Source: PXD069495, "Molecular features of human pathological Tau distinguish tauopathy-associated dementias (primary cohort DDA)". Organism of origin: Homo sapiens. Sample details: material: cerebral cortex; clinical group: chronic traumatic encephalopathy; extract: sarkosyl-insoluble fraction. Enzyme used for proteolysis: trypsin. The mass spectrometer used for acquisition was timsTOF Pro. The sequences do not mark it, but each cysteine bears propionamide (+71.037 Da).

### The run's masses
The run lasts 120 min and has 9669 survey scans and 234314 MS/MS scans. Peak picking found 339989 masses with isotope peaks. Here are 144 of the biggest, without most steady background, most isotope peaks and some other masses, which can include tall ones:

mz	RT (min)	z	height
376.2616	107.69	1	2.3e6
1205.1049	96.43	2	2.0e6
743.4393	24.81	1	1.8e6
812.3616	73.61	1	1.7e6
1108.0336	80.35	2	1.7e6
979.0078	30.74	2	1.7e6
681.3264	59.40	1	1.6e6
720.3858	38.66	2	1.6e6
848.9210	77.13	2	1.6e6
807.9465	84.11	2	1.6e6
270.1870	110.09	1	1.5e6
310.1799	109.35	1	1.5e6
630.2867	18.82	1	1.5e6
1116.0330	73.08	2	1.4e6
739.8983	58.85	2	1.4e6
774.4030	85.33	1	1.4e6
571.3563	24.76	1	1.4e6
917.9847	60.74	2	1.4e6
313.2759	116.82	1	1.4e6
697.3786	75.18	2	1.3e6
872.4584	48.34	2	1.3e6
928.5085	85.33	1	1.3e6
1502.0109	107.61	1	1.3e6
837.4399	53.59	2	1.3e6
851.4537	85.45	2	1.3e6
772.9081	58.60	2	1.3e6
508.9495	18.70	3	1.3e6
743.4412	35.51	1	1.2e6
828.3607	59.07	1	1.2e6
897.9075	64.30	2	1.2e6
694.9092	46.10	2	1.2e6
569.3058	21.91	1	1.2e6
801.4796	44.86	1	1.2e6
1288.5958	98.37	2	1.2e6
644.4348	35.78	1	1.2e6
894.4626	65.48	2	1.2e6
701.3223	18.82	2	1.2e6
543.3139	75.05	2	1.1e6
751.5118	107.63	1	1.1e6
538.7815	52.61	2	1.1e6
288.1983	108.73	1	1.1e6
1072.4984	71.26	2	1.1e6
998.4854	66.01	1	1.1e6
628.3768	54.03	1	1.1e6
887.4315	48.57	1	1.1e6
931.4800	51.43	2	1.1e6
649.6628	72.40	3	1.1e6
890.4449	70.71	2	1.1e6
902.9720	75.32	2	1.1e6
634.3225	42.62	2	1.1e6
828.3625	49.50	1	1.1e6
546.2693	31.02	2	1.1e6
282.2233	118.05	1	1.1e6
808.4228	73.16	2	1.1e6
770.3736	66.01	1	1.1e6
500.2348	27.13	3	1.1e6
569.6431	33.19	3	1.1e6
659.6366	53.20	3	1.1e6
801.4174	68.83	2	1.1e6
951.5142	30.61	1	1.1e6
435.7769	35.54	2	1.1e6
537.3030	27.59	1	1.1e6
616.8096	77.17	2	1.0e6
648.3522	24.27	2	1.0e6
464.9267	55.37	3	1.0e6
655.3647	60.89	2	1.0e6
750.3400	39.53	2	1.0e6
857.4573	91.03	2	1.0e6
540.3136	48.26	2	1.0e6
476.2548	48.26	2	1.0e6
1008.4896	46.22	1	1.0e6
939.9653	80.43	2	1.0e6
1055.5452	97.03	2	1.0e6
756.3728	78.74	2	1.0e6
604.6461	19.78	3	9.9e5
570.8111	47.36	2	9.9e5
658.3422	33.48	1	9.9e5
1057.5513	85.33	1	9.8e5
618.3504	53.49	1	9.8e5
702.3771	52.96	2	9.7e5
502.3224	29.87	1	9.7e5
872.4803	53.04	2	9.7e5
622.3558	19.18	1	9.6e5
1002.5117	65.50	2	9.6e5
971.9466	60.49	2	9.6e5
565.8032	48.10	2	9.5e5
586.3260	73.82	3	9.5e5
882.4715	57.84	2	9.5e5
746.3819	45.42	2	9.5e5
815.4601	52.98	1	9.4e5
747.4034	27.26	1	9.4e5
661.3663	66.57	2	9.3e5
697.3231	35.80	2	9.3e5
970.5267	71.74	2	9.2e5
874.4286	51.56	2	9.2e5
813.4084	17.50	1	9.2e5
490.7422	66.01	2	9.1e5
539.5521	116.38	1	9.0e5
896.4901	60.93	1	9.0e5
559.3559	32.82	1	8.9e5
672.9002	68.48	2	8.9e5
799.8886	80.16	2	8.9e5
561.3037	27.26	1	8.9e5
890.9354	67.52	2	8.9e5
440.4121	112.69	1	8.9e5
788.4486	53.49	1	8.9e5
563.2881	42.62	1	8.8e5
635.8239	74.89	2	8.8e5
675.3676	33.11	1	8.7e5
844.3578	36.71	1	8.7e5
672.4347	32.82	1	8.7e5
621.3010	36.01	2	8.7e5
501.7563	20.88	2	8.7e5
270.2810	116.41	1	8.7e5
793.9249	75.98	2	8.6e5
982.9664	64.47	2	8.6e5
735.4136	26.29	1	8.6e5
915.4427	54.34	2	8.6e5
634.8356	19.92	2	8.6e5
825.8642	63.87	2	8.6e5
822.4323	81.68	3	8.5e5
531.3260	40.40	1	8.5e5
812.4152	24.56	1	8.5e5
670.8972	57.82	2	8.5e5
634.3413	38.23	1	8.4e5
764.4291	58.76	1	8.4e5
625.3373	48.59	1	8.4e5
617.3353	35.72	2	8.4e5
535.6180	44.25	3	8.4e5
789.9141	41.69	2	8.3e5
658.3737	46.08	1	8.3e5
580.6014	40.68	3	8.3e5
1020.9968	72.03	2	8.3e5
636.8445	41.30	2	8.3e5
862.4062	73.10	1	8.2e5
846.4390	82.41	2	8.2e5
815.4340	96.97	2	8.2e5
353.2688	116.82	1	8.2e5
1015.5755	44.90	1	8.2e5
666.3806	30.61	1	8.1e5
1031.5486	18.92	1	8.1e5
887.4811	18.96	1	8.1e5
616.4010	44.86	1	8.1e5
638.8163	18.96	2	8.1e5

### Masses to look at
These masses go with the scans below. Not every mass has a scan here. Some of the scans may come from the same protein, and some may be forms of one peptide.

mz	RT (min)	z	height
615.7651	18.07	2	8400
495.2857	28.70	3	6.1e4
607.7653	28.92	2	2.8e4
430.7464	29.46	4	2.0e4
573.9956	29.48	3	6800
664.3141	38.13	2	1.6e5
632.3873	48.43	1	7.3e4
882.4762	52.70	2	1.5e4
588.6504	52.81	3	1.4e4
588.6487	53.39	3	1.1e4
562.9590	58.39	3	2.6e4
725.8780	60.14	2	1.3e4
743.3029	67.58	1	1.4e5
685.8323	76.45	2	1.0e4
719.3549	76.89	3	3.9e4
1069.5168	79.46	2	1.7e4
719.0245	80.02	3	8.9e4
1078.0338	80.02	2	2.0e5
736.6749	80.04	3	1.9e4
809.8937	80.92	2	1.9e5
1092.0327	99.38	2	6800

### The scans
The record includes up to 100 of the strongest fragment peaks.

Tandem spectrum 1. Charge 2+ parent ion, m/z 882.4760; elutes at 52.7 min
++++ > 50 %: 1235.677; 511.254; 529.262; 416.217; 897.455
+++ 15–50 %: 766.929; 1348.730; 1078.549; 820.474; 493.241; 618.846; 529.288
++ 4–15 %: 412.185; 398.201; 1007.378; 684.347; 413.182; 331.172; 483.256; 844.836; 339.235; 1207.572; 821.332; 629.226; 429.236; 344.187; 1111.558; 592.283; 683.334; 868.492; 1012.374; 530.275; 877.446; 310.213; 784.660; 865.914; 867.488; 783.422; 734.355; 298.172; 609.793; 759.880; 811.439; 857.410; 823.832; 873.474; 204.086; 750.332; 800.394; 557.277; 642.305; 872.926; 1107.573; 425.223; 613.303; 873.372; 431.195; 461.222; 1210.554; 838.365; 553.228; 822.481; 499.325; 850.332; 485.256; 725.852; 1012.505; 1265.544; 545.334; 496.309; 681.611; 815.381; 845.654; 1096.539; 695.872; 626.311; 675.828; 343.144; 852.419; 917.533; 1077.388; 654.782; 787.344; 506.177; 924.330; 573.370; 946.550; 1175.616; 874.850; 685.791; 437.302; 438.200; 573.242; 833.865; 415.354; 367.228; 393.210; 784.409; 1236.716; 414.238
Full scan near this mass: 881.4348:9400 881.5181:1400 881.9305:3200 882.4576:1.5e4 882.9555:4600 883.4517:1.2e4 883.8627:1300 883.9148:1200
Rank 1: SGSPTVPIKPPCIPN[+0.9840]GK
Estimated confidence: 35%
Peak annotations: 310.213 = internal VPI; 398.201 = y4-H2O; 412.185 = b5-H2O; 416.217 = y4; 511.254 = b6-H2O; 529.262 = b6; 529.288 = y5; 626.311 = b7; 766.929 = y14++; 800.394 = y7; 867.488 = b9; 868.492 = b9 13C; 873.474 = precursor-H2O++; 897.455 = y8; 946.550 = b10-H2O; 1235.677 = y11; 1348.730 = b13

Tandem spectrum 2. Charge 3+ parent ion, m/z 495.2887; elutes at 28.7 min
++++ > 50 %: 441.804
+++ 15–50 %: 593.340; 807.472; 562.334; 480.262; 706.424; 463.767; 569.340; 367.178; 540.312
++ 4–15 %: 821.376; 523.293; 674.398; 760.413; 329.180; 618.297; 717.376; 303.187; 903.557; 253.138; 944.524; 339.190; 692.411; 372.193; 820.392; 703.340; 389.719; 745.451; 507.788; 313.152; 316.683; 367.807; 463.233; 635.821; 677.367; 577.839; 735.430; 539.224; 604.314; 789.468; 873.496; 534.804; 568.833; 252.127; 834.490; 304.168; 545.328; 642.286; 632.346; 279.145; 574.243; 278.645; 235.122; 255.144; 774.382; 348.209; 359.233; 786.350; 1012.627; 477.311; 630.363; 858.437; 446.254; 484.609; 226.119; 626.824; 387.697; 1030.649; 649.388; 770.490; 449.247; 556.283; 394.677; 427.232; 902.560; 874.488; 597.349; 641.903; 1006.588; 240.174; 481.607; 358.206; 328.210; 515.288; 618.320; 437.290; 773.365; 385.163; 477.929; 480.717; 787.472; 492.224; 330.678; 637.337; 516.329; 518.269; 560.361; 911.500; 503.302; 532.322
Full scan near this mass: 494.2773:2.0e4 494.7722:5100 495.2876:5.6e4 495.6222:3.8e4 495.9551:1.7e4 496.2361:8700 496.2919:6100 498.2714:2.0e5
Rank 1: SNKPIHTIILNPH
Estimated confidence: 99%
Peak annotations: 313.152 = b3-NH3; 330.678 = b6-NH3++; 339.190 = b6++; 367.178 = y3; 389.719 = b7++; 427.232 = b4; 446.254 = b8++; 449.247 = internal PIHT; 463.233 = y4-NH3; 463.767 = y8-H2O++; 480.262 = y4; 523.293 = b5-NH3; 540.312 = b5; 562.334 = internal PIHTI; 568.833 = y10-H2O++; 577.839 = y10++; 593.340 = y5; 677.367 = b6; 706.424 = y6; 760.413 = b7-H2O; 789.468 = y7-H2O; 807.472 = y7; 873.496 = b8-H2O; 874.488 = b8-NH3; 944.524 = y8

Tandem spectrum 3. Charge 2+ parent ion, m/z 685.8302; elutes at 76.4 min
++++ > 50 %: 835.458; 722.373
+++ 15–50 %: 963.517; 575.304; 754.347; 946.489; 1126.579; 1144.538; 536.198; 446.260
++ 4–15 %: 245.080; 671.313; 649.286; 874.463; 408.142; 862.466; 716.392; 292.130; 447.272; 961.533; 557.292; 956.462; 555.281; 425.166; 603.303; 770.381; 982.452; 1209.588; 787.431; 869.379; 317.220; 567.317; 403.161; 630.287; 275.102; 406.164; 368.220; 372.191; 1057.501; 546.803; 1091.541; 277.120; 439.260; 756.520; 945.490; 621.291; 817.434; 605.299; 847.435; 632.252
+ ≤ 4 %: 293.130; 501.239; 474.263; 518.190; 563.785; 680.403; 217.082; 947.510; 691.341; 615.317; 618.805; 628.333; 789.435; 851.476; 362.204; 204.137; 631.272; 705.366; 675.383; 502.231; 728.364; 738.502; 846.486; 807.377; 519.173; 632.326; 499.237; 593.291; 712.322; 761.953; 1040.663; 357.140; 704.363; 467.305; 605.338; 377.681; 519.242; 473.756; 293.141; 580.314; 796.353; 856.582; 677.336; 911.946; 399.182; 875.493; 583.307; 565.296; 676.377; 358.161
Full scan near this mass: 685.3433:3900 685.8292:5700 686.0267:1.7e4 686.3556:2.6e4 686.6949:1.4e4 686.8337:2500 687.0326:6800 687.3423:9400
Rank 1: DEYQLFEELGK
Estimated confidence: 99%
Peak annotations: 204.137 = y2; 217.082 = a2; 245.080 = b2; 277.120 = internal FE; 292.130 = internal YQ; 317.220 = y3; 406.164 = internal FEE; 408.142 = b3; 446.260 = y4; 518.190 = b4-H2O; 519.173 = b4-NH3; 519.242 = internal LFEE; 536.198 = b4; 555.281 = y9-NH3++; 557.292 = y5-H2O; 575.304 = y5; 621.291 = a5; 631.272 = b5-H2O; 632.252 = b5-NH3; 649.286 = b5; 704.363 = y6-H2O; 722.373 = y6; 796.353 = b6; 835.458 = y7; 946.489 = y8-NH3; 963.517 = y8; 1126.579 = y9

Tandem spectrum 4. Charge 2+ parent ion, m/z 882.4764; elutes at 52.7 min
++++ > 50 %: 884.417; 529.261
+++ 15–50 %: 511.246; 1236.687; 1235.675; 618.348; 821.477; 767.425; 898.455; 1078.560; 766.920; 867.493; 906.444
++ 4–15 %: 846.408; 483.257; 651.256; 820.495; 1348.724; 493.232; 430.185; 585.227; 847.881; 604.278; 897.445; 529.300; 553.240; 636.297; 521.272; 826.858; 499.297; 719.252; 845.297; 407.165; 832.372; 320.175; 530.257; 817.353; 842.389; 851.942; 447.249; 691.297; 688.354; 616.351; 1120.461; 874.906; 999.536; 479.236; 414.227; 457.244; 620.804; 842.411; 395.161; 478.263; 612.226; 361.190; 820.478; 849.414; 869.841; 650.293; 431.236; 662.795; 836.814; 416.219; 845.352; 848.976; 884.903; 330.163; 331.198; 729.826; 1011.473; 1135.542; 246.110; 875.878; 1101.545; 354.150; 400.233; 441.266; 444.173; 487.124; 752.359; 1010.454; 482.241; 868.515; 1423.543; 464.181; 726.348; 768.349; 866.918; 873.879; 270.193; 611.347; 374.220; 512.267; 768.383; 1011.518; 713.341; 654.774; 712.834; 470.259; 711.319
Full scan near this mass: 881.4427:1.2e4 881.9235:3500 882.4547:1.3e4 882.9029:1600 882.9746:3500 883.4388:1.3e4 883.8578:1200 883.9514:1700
Rank 1: SGSPTVPIKPPCIPN[+0.9840]GK
Estimated confidence: 25%
Peak annotations: 416.219 = y4; 430.185 = b5; 482.241 = internal PPCI; 511.246 = b6-H2O; 512.267 = y5-NH3; 529.261 = b6; 529.300 = y5; 618.348 = y11++; 766.920 = y14++; 767.425 = y14++ 13C; 867.493 = b9; 897.445 = y8; 1235.675 = y11; 1236.687 = y11 13C; 1348.724 = b13

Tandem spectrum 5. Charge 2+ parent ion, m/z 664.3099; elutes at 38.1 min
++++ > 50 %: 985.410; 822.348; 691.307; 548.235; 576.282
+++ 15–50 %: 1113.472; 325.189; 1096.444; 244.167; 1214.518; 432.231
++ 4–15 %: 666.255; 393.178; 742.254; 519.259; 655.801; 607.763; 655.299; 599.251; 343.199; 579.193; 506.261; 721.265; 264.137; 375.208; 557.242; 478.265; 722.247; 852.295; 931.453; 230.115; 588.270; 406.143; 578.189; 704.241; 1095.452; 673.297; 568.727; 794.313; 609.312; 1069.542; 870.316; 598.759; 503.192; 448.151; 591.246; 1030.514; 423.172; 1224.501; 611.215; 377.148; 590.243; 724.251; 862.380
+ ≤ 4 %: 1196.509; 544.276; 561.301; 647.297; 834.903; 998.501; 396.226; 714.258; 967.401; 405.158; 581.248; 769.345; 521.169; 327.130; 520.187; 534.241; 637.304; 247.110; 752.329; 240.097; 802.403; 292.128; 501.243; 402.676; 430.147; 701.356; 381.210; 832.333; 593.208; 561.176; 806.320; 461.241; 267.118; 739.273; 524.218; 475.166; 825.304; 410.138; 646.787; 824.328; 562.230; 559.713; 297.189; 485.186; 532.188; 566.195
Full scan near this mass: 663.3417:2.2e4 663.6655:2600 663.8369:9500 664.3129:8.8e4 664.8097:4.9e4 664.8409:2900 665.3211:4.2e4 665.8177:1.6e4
Rank 1: LTQYMDGSGMPK
Estimated confidence: 99%
Peak annotations: 230.115 = internal TQ; 244.167 = y2; 264.137 = internal QY-CO; 292.128 = internal QY; 325.189 = b3-H2O; 343.199 = b3; 375.208 = y3; 393.178 = internal TQY; 402.676 = y8-H2O++; 410.138 = internal YMD; 423.172 = internal QYM; 432.231 = y4; 478.265 = a4; 501.243 = y5-H2O; 506.261 = b4; 519.259 = y5; 524.218 = internal TQYM; 548.235 = y10-H2O++; 557.242 = y10++; 576.282 = y6; 598.759 = y11-H2O++; 599.251 = y11-NH3++; 607.763 = y11++; 609.312 = a5; 637.304 = b5; 655.299 = precursor-H2O++; 655.801 = precursor-NH3++; 673.297 = y7-H2O; 691.307 = y7; 752.329 = b6; 822.348 = y8; 967.401 = y9-H2O; 985.410 = y9; 1095.452 = y10-H2O; 1096.444 = y10-NH3; 1113.472 = y10; 1196.509 = y11-H2O; 1214.518 = y11

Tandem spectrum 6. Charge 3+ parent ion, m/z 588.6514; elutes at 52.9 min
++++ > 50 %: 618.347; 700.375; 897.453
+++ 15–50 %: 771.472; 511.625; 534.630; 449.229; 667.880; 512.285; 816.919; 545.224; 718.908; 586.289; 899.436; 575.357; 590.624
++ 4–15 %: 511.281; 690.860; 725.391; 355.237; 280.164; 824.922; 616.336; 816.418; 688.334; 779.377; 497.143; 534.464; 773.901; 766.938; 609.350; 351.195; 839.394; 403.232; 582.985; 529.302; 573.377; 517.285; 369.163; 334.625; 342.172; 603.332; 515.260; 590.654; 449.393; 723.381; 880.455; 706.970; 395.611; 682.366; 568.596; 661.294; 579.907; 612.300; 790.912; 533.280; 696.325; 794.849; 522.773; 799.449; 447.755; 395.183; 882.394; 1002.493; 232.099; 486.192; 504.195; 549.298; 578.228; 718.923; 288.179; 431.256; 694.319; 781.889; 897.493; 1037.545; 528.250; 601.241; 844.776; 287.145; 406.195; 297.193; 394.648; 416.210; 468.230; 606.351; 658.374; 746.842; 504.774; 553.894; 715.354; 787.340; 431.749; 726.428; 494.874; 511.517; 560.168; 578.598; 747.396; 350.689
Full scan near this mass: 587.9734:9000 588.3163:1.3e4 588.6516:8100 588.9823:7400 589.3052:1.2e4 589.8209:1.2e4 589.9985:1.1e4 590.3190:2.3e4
Rank 1: SGSPTVPIKPPCIPN[+0.9840]GK
Estimated confidence: 75%
Peak annotations: 416.210 = y4; 449.229 = y8++; 511.625 = y14+++; 529.302 = y5; 582.985 = precursor-NH3+++; 618.347 = y11++; 667.880 = y12++; 766.938 = y14++; 897.453 = y8

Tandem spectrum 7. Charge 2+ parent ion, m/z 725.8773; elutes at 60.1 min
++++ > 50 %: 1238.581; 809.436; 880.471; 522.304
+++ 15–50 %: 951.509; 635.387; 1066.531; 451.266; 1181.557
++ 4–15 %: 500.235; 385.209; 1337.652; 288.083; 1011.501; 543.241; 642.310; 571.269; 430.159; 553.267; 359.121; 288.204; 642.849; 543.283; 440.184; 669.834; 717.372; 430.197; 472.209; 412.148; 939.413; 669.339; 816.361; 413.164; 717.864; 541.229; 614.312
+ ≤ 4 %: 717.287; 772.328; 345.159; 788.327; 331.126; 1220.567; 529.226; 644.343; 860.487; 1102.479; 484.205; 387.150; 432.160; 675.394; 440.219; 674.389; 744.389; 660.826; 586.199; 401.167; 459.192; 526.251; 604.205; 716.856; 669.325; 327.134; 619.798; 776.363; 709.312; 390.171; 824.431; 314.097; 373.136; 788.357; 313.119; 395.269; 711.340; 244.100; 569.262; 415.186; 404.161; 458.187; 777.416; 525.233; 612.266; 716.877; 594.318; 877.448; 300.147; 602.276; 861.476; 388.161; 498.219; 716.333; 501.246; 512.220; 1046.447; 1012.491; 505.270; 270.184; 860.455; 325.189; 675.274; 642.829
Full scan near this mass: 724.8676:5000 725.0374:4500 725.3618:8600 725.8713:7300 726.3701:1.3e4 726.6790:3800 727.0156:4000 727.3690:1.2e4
Rank 1: LVGDDAACIAYIR
Estimated confidence: 99%
Peak annotations: 270.184 = b3; 288.083 = internal GDD; 288.204 = y2; 359.121 = internal GDDA; 373.136 = internal DDAA; 385.209 = b4; 387.150 = internal VGDD; 451.266 = y3; 500.235 = b5; 505.270 = y4-NH3; 522.304 = y4; 553.267 = b6-H2O; 571.269 = b6; 614.312 = a7; 619.798 = y11++; 635.387 = y5; 642.310 = b7; 660.826 = y12-NH3++; 669.325 = y12++; 716.856 = precursor-H2O++; 788.357 = a8; 809.436 = y6; 816.361 = b8; 880.471 = y7; 951.509 = y8; 1066.531 = y9; 1181.557 = y10; 1220.567 = y11-H2O; 1238.581 = y11; 1337.652 = y12

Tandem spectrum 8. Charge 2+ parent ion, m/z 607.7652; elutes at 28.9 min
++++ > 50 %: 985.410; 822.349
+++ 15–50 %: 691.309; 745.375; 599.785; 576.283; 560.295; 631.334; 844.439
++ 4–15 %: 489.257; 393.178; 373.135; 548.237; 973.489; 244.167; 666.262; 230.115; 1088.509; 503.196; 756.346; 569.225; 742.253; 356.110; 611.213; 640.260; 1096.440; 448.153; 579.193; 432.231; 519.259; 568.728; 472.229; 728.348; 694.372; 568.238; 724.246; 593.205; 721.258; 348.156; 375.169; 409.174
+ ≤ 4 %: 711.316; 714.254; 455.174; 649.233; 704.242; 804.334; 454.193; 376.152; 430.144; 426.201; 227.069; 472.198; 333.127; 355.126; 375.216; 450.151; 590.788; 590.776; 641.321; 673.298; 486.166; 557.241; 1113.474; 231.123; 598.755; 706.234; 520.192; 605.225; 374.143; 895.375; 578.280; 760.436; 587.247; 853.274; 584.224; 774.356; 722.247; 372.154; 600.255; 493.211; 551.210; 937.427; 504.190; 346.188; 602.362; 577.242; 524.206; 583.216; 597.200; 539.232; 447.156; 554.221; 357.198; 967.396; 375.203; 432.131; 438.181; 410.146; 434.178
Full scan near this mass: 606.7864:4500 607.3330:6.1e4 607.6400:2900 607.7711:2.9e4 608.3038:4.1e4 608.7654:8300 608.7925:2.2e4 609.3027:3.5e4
Compared with scan 5, the neutral mass is about 113.09 Da lighter. The peaks in common include scan 5's y4, y5, y6, y7, y8, y9, y10 and y10++. Moved by the same mass: scan 5's b3 to 230.115 (b2 here), b4 to 393.178 (b3 here).
Rank 1: TQYMDGSGMPK
Estimated confidence: 99%
Peak annotations: 230.115 = b2; 244.167 = y2; 357.198 = y3-H2O; 375.169 = b3-H2O; 375.203 = y3; 376.152 = b3-NH3; 393.178 = b3; 432.231 = y4; 493.211 = y9++; 519.259 = y5; 548.237 = y10-H2O++; 557.241 = y10++; 576.283 = y6; 598.755 = precursor-H2O++; 673.298 = y7-H2O; 691.309 = y7; 804.334 = y8-H2O; 822.349 = y8; 967.396 = y9-H2O; 985.410 = y9; 1096.440 = y10-NH3; 1113.474 = y10

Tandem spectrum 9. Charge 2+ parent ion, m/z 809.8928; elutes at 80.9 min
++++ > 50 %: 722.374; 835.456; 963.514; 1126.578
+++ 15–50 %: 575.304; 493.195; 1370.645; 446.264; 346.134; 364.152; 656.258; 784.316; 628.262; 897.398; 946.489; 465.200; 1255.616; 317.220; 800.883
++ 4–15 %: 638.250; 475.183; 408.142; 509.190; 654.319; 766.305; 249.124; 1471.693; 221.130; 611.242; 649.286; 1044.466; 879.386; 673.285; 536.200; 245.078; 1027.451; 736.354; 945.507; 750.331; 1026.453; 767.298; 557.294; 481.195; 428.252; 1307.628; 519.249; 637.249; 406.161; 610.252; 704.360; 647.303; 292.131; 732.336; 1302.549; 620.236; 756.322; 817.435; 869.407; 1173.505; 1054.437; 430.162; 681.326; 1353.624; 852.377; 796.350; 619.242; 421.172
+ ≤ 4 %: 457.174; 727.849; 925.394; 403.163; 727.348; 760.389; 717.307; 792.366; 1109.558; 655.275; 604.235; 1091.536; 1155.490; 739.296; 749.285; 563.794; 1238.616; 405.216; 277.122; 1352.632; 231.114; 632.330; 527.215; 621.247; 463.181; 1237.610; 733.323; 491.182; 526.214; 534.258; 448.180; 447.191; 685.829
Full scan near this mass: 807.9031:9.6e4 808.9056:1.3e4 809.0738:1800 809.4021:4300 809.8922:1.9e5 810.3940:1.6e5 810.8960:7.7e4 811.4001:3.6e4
Compared with scan 3, the neutral mass is about 248.13 Da heavier. Recurring here: that scan's y3, y4, y5, y6, y7, y8 and y9. Shifted by that mass: that scan's b2 to 493.195 (b4 here), b3 to 656.258 (b5 here), b4 to 784.316 (b6 here), b5 to 897.398 (b7 here), b6 to 1044.466 (b8 here).
Rank 1: FTDEYQLFEELGK
Estimated confidence: 99%
Peak annotations: 221.130 = a2; 231.114 = b2-H2O; 245.078 = internal DE; 249.124 = b2; 292.131 = internal YQ; 317.220 = y3; 346.134 = b3-H2O; 364.152 = b3; 403.163 = internal EYQ-H2O; 405.216 = internal YQL; 406.161 = internal FEE; 408.142 = internal DEY; 421.172 = internal EYQ; 428.252 = y4-H2O; 446.264 = y4; 465.200 = a4; 475.183 = b4-H2O; 493.195 = b4; 509.190 = internal TDEY; 519.249 = internal LFEE; 534.258 = internal EYQL; 536.200 = internal DEYQ; 557.294 = y5-H2O; 563.794 = y9++; 575.304 = y5; 628.262 = a5; 638.250 = b5-H2O; 656.258 = b5; 685.829 = y11++; 704.360 = y6-H2O; 722.374 = y6; 727.348 = y12-H2O++; 727.849 = y12-NH3++; 736.354 = y12++; 756.322 = a6; 766.305 = b6-H2O; 767.298 = b6-NH3; 784.316 = b6; 800.883 = precursor-H2O++; 817.435 = y7-H2O; 835.456 = y7; 869.407 = a7; 879.386 = b7-H2O; 897.398 = b7; 945.507 = y8-H2O; 946.489 = y8-NH3; 963.514 = y8; 1026.453 = b8-H2O; 1027.451 = b8-NH3; 1044.466 = b8; 1109.558 = y9-NH3; 1126.578 = y9; 1155.490 = b9-H2O; 1173.505 = b9; 1237.610 = y10-H2O; 1238.616 = y10-H2O 13C; 1255.616 = y10; 1302.549 = b10; 1352.632 = y11-H2O; 1353.624 = y11-NH3; 1370.645 = y11; 1471.693 = y12

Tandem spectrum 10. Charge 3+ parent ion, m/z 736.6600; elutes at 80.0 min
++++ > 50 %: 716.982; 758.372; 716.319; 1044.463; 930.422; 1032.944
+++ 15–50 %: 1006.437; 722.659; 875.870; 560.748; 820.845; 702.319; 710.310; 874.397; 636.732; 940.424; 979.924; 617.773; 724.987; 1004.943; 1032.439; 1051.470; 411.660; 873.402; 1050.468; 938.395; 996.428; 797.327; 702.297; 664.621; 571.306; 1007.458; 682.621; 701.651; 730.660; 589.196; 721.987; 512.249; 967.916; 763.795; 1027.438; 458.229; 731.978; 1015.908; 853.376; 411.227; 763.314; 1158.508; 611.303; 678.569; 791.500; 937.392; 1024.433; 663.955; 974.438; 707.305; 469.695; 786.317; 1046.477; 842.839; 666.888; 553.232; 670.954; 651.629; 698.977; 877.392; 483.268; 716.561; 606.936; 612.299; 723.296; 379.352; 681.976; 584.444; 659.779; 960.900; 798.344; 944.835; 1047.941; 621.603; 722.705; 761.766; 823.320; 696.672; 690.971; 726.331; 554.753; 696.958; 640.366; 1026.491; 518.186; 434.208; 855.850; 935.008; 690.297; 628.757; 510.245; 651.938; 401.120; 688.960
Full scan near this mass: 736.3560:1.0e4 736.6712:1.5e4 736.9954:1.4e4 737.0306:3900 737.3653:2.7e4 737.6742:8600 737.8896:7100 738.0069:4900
Rank 1: VTEQLIEAINNGDFEAYTK + an iron(III) ion in place of three protons (+52.911 Da) (site open)
Estimated confidence: 90%
Peak annotations: 411.227 = y3; 458.229 = b4; 571.306 = b5; 611.303 = y5; 730.660 = precursor-H2O+++; 758.372 = y6; 873.402 = y7; 875.870 = y15++; 930.422 = y8; 937.392 = b8; 1027.438 = y9-NH3; 1044.463 = y9; 1050.468 = b9; 1051.470 = b9 13C; 1158.508 = y10

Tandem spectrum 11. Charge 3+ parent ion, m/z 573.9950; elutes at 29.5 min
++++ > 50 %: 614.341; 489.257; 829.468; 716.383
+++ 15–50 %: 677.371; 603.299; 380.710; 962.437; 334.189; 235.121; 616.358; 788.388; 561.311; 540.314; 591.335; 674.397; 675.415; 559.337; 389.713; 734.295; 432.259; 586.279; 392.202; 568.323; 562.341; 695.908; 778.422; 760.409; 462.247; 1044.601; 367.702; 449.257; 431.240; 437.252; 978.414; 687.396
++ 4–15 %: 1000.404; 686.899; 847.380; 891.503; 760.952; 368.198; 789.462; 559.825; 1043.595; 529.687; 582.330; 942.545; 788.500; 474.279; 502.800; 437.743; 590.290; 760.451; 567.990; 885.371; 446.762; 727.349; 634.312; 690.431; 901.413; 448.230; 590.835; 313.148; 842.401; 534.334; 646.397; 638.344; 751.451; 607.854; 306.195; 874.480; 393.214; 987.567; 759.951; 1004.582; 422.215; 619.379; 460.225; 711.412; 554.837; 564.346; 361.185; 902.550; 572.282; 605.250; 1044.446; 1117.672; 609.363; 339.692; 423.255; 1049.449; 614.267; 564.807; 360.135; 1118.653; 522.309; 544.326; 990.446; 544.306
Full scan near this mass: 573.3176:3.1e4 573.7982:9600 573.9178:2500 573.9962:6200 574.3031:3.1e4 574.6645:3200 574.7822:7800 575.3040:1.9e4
Relative to scan 2, the neutral mass is about 236.12 Da heavier. Recurring here: that scan's b5, b6 and b7++. Shifted by that mass: scan 2's y3 to 603.299 (y5 here), y4 to 716.383 (y6 here), y5 to 829.468 (y7 here), y6 to 942.545 (y8 here), y7 to 1043.595 (y9 here).
Rank 1: SNKPIHTIILNPHVH
Estimated confidence: 99%
Peak annotations: 235.121 = internal PH; 313.148 = b3-NH3; 334.189 = internal PHV; 380.710 = b7-H2O++; 389.713 = b7++; 392.202 = y3; 437.252 = b8-H2O++; 437.743 = b8-NH3++; 448.230 = internal NPHV; 462.247 = internal LNPH; 489.257 = y4; 502.800 = b9++; 522.309 = y9++; 540.314 = b5; 559.337 = b10++; 567.990 = precursor-H2O+++; 568.323 = precursor-NH3+++; 582.330 = y10-NH3++; 586.279 = y5-NH3; 590.835 = y10++; 603.299 = y5; 607.854 = b11-NH3++; 616.358 = b11++; 675.415 = internal PIHTII; 677.371 = b6; 686.899 = y12-H2O++; 687.396 = y12-NH3++; 695.908 = y12++; 716.383 = y6; 759.951 = y13++; 760.409 = b7-H2O; 760.451 = y13++ 13C; 760.952 = y13++ 13C2; 778.422 = b7; 829.468 = y7; 874.480 = b8-NH3; 891.503 = b8; 942.545 = y8; 987.567 = b9-NH3; 1004.582 = b9; 1043.595 = y9; 1044.601 = y9 13C; 1117.672 = b10

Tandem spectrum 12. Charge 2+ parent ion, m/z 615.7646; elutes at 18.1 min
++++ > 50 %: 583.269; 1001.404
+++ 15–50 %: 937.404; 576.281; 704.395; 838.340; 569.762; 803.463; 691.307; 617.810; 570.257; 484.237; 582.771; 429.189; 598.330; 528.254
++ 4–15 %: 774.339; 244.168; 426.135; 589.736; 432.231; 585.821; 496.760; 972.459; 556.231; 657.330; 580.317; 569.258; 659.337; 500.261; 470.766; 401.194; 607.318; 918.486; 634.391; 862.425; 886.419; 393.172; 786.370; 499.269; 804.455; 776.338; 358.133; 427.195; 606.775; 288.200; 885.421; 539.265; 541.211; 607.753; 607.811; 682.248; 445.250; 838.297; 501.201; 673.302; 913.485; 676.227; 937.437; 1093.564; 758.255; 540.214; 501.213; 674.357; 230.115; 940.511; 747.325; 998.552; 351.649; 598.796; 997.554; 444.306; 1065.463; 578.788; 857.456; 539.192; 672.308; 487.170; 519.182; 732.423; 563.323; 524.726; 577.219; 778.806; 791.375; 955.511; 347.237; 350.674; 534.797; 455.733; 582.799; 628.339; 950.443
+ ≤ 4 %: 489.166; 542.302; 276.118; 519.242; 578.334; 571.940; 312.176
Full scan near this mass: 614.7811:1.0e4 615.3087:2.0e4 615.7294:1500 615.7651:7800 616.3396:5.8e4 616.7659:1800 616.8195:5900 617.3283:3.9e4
Compared with scan 8, this peptide measures about 16.00 Da heavier. Recurring here: scan 8's b2, b3, y2, y4, y6 and y7. Moved by the same mass, divided by the ion's charge: scan 8's y8 to 838.340, y9 to 1001.404, y9++ to 501.201.
Rank 1: TQYM[+15.9949]DGSGMPK
Estimated confidence: 99%
Peak annotations: 230.115 = b2; 244.168 = y2; 393.172 = b3; 426.135 = internal YM[+15.9949]D; 432.231 = y4; 501.201 = y9++; 540.214 = b4; 556.231 = y10-H2O++; 576.281 = y6; 673.302 = y7-H2O; 691.307 = y7; 774.339 = y8-CH4SO; 838.297 = b8-H2O; 838.340 = y8; 937.404 = y9-CH4SO; 1001.404 = y9; 1065.463 = y10-CH4SO

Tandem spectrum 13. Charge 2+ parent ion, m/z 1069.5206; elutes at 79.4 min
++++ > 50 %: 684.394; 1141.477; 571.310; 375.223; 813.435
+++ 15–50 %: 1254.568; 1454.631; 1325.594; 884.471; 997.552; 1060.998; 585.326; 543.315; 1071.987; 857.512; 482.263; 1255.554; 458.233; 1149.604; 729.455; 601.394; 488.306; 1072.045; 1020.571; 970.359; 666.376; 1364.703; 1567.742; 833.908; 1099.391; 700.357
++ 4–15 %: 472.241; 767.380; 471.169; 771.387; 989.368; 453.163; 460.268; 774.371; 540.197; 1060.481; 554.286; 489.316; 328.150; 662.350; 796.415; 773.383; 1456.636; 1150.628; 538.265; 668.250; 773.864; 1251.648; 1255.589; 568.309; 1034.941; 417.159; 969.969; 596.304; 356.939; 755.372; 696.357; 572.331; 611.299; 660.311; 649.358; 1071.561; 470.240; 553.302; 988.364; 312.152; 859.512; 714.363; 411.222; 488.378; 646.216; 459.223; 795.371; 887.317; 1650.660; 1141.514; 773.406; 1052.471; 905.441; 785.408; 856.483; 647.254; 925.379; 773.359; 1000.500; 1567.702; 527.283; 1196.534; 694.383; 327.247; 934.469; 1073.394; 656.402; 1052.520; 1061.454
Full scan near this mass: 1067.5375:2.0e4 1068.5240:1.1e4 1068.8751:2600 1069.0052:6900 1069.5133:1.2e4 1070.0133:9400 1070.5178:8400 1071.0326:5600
Rank 1: VTEQLIEAIN[-17.0265]NGDFEAYTK
Estimated confidence: 35%
Next best: VTEQLIEAINN[-17.0265]GDFEAYTK - 35%
Peak annotations (first sequence): 312.152 = b3-H2O; 411.222 = y3; 458.233 = b4; 472.241 = internal TEQL; 482.263 = y4; 543.315 = a5; 553.302 = b5-H2O; 554.286 = b5-NH3; 571.310 = b5; 611.299 = y5; 656.402 = a6; 666.376 = b6-H2O; 684.394 = b6; 796.415 = b7-NH3; 813.435 = b7; 884.471 = b8; 997.552 = b9; 1060.998 = precursor-NH3++; 1141.477 = y10; 1254.568 = y11; 1325.594 = y12; 1454.631 = y13; 1567.742 = y14

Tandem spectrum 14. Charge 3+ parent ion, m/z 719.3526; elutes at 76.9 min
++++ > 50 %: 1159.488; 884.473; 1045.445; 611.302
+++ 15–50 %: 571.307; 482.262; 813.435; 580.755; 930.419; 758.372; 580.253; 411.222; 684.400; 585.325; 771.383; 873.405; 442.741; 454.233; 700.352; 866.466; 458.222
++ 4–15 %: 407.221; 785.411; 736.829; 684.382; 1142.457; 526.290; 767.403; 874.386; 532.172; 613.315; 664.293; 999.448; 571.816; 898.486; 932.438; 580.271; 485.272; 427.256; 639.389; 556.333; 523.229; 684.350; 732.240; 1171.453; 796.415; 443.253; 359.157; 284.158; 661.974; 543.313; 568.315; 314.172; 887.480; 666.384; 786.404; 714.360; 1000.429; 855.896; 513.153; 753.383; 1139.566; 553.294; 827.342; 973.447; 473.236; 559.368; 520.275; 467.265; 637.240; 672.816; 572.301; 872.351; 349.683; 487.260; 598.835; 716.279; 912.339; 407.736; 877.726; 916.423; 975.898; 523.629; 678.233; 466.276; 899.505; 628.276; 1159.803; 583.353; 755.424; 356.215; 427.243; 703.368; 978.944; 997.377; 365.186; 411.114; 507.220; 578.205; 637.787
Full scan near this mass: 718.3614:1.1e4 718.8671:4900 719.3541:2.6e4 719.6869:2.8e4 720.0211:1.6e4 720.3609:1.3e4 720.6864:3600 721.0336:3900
Relative to scan 10, this peptide measures about 51.92 Da lighter. Recurring here: scan 10's b4, b5, y3, y5, y6, y7 and y8.
Rank 1: VTEQLIEAINN[+0.9840]GDFEAYTK
Estimated confidence: 99%
Peak annotations: 314.172 = internal IEA; 356.215 = internal LIE; 359.157 = internal TEQ; 411.222 = y3; 427.256 = internal LIEA; 458.222 = b4; 482.262 = y4; 523.229 = y9++; 543.313 = a5; 553.294 = b5-H2O; 571.307 = b5; 580.253 = y10++; 580.755 = y10++ 13C; 611.302 = y5; 628.276 = y11-NH3++; 666.384 = b6-H2O; 684.400 = b6; 736.829 = y13++; 758.372 = y6; 796.415 = b7-NH3; 813.435 = b7; 866.466 = b8-H2O; 873.405 = y7; 884.473 = b8; 930.419 = y8; 1045.445 = y9; 1142.457 = y10-NH3; 1159.488 = y10

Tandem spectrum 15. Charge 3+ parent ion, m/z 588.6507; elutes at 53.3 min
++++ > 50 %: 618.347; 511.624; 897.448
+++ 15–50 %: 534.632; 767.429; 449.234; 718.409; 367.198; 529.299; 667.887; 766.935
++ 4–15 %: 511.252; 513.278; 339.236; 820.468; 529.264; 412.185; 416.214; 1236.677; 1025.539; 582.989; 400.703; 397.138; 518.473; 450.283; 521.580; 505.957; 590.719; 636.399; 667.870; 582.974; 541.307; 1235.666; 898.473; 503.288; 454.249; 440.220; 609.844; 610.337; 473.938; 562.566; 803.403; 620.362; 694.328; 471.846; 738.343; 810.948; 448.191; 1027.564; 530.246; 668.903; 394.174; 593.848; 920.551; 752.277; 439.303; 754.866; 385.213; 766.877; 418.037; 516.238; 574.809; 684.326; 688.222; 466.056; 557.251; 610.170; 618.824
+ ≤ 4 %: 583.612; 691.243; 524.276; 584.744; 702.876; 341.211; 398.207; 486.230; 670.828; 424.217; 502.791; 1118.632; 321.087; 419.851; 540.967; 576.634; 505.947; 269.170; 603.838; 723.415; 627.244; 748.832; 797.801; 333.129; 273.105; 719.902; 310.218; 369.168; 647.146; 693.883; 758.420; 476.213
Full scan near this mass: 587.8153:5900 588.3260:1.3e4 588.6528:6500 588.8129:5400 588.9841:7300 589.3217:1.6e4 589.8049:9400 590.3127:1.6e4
Rank 1: SGSPTVPIKPPCIPN[+0.9840]GK
Estimated confidence: 95%
Peak annotations: 385.213 = internal SPTV; 398.207 = y4-H2O; 400.703 = y7++; 412.185 = b5-H2O; 416.214 = y4; 449.234 = y8++; 511.252 = b6-H2O; 511.624 = y14+++; 513.278 = y9++; 529.264 = b6; 529.299 = y5; 582.974 = precursor-NH3+++; 618.347 = y11++; 667.887 = y12++; 694.328 = internal PPCIPN[+0.9840]; 718.409 = y13++; 758.420 = y14-NH3++; 766.935 = y14++; 897.448 = y8; 1025.539 = y9; 1235.666 = b12

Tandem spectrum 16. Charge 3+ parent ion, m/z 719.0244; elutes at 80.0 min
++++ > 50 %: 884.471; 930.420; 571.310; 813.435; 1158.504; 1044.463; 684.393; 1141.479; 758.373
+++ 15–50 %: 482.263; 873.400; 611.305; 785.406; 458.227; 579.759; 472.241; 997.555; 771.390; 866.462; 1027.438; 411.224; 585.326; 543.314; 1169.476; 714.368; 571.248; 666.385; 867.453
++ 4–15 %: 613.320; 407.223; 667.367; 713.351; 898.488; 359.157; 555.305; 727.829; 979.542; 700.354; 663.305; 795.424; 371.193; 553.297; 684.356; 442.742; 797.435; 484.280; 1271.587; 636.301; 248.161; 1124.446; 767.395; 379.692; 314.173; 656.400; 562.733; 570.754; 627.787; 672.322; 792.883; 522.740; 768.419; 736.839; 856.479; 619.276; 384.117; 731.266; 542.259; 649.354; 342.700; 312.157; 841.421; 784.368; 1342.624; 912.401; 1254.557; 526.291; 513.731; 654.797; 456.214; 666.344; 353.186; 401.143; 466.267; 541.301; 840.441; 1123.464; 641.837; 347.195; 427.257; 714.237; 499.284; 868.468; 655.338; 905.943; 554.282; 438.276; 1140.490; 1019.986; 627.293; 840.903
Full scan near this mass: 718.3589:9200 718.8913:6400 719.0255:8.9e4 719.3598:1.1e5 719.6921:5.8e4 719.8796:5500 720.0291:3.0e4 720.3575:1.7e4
Compared with scan 14, this peptide measures about 0.98 Da lighter. Recurring here: that scan's b7, b8, y3, y4, y5, y6, y7 and y8. Shifted by that mass, divided by the ion's charge: that scan's y9 to 1044.463, y9++ to 522.740, y10 to 1158.504, y10++ to 579.759.
Rank 1: VTEQLIEAINNGDFEAYTK
Estimated confidence: 99%
Peak annotations: 248.161 = y2; 312.157 = b3-H2O; 314.173 = internal IEA; 359.157 = internal TEQ; 371.193 = internal EQL; 379.692 = y6++; 401.143 = internal NNGD; 411.224 = y3; 427.257 = internal LIEA; 458.227 = b4; 472.241 = internal TEQL; 482.263 = y4; 484.280 = internal EQLI; 513.731 = y9-H2O++; 522.740 = y9++; 543.314 = a5; 553.297 = b5-H2O; 554.282 = b5-NH3; 570.754 = y10-H2O++; 571.248 = y10-NH3++; 571.310 = b5; 579.759 = y10++; 611.305 = y5; 627.293 = y11-H2O++; 627.787 = y11-NH3++; 636.301 = y11++; 656.400 = a6; 663.305 = y12-NH3++; 666.385 = b6-H2O; 667.367 = b6-NH3; 684.393 = b6; 713.351 = precursor-NH3+++; 727.829 = y13-NH3++; 758.373 = y6; 784.368 = y14-NH3++; 792.883 = y14++; 795.424 = b7-H2O; 813.435 = b7; 840.903 = y15-NH3++; 856.479 = a8; 866.462 = b8-H2O; 867.453 = b8-NH3; 873.400 = y7; 884.471 = b8; 912.401 = y8-H2O; 930.420 = y8; 979.542 = b9-H2O; 997.555 = b9; 1019.986 = y18-NH3++; 1027.438 = y9-NH3; 1044.463 = y9; 1140.490 = y10-H2O; 1141.479 = y10-NH3; 1158.504 = y10; 1254.557 = y11-NH3; 1271.587 = y11; 1342.624 = y12

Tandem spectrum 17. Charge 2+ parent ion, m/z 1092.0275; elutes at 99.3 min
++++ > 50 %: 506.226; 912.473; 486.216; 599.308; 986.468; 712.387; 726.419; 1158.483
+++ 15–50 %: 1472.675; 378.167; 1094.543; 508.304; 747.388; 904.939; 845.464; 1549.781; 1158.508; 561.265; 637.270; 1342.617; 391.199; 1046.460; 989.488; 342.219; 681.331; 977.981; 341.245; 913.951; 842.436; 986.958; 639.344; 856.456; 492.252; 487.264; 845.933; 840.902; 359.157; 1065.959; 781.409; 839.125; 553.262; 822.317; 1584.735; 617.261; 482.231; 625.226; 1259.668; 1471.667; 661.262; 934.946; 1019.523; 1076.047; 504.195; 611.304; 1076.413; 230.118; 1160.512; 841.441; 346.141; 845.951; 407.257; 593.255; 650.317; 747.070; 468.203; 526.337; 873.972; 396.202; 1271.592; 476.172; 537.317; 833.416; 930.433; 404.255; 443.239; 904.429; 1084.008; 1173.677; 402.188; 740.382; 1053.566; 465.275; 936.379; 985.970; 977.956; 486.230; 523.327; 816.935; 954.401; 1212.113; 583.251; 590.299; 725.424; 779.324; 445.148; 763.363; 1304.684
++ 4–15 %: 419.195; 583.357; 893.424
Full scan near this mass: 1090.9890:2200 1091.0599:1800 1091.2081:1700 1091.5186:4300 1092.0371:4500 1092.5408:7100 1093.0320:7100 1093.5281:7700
Relative to scan 16, the neutral mass is about 27.99 Da heavier. The peaks in common include scan 16's y5, y8, y10, y11 and y12. Moved by the same mass: that scan's b4 to 486.216, b5 to 599.308, b6 to 712.387, b7 to 841.441, b8 to 912.473.
Rank 1: [+27.9949]-VTEQLIEAINNGDFEAYTK
Estimated confidence: 85%
Peak annotations: 359.157 = internal TEQ; 468.203 = b4-H2O; 486.216 = b4; 599.308 = b5; 611.304 = y5; 712.387 = b6; 840.902 = y15-NH3++; 841.441 = b7; 904.429 = y16-H2O++; 904.939 = y16-NH3++; 912.473 = b8; 930.433 = y8; 977.981 = y17++; 1158.508 = y10; 1271.592 = y11; 1342.617 = y12; 1471.667 = y13; 1584.735 = y14

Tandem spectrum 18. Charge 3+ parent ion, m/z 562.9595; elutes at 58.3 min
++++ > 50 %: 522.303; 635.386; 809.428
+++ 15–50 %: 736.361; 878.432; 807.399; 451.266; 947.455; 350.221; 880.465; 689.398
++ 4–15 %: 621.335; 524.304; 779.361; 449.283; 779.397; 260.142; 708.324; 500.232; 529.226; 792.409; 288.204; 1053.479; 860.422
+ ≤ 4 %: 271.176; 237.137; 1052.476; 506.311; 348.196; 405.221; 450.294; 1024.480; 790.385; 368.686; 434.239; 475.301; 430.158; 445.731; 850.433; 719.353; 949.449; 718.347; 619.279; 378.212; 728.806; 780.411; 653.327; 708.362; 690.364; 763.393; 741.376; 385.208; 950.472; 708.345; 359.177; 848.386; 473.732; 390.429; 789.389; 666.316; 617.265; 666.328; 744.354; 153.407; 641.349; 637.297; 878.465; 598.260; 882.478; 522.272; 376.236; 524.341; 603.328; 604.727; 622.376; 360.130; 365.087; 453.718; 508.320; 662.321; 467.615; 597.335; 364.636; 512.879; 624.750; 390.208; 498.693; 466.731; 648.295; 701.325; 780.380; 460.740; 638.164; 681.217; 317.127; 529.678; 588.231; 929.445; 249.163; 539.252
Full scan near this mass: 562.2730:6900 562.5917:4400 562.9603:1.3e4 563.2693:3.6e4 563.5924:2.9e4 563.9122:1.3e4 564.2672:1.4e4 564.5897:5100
Against scan 7, this peptide measures about 236.12 Da heavier. The peaks in common include scan 7's y2, y3, y4, y5, y6 and y7. Shifted by that mass: that scan's b3 to 506.311 (b5 here), b4 to 621.335 (b6 here), b5 to 736.361 (b7 here), b6 to 807.399 (b8 here), b7 to 878.432 (b9 here).
Rank 1: VHLVGDDAACIAYIR
Estimated confidence: 99%
Peak annotations: 237.137 = b2; 271.176 = y2-NH3; 288.204 = y2; 317.127 = internal AAC; 350.221 = b3; 359.177 = internal ACI; 368.686 = b7++; 385.208 = internal LVGD; 405.221 = y6++; 434.239 = y3-NH3; 449.283 = b4; 451.266 = y3; 506.311 = b5; 522.303 = y4; 603.328 = b6-H2O; 621.335 = b6; 635.386 = y5; 708.362 = a7; 718.347 = b7-H2O; 736.361 = b7; 789.389 = b8-H2O; 792.409 = y6-NH3; 807.399 = b8; 809.428 = y6; 860.422 = b9-H2O; 878.432 = b9; 880.465 = y7; 1024.480 = a10; 1052.476 = b10; 1053.479 = b10 13C

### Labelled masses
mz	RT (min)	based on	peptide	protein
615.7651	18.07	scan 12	TQYM[+15.9949]DGSGMPK	CAMK2D
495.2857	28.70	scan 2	SNKPIHTIILNPH	CAMK2D
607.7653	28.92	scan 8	TQYMDGSGMPK	CAMK2D
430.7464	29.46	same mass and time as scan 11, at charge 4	SNKPIHTIILNPHVH	CAMK2D
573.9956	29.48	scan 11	SNKPIHTIILNPHVH	CAMK2D
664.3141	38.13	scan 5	LTQYMDGSGMPK	CAMK2D
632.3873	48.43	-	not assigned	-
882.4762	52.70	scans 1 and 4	SGSPTVPIKPPCIPN[+0.9840]GK (only a guess)	CAMK2D, if the peptide is right
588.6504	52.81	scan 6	SGSPTVPIKPPCIPN[+0.9840]GK (uncertain)	CAMK2D, if the peptide is right
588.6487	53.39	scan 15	SGSPTVPIKPPCIPN[+0.9840]GK	CAMK2D
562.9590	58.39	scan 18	VHLVGDDAACIAYIR	CAMK2D
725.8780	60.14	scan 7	LVGDDAACIAYIR	CAMK2D
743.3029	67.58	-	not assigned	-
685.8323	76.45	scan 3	DEYQLFEELGK	CAMK2D
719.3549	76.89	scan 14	VTEQLIEAINN[+0.9840]GDFEAYTK	CAMK2D
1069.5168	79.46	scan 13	VTEQLIEAIN[-17.0265]NGDFEAYTK (only a guess)	CAMK2D, if the peptide is right
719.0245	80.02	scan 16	VTEQLIEAINNGDFEAYTK	CAMK2D
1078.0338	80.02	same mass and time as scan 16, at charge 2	VTEQLIEAINNGDFEAYTK	CAMK2D
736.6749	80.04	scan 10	VTEQLIEAINNGDFEAYTK, carrying an iron(III) ion in place of three protons (+52.911 Da) at an undetermined site	CAMK2D
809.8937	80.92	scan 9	FTDEYQLFEELGK	CAMK2D
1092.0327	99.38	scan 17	[+27.9949]-VTEQLIEAINNGDFEAYTK	CAMK2D

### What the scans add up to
- Scans 2, 3, 5, 7, 8, 9, 10, 11, 12, 14, 15, 16, 17 and 18: 10 peptides of Calcium/calmodulin-dependent protein kinase type II subunit delta (CAMK2D, Q13557). These scans cover residues 10-22, 353-371, 406-445 and 470-486 of its 499 residues. Scans 1, 4, 6 and 13 may belong here too.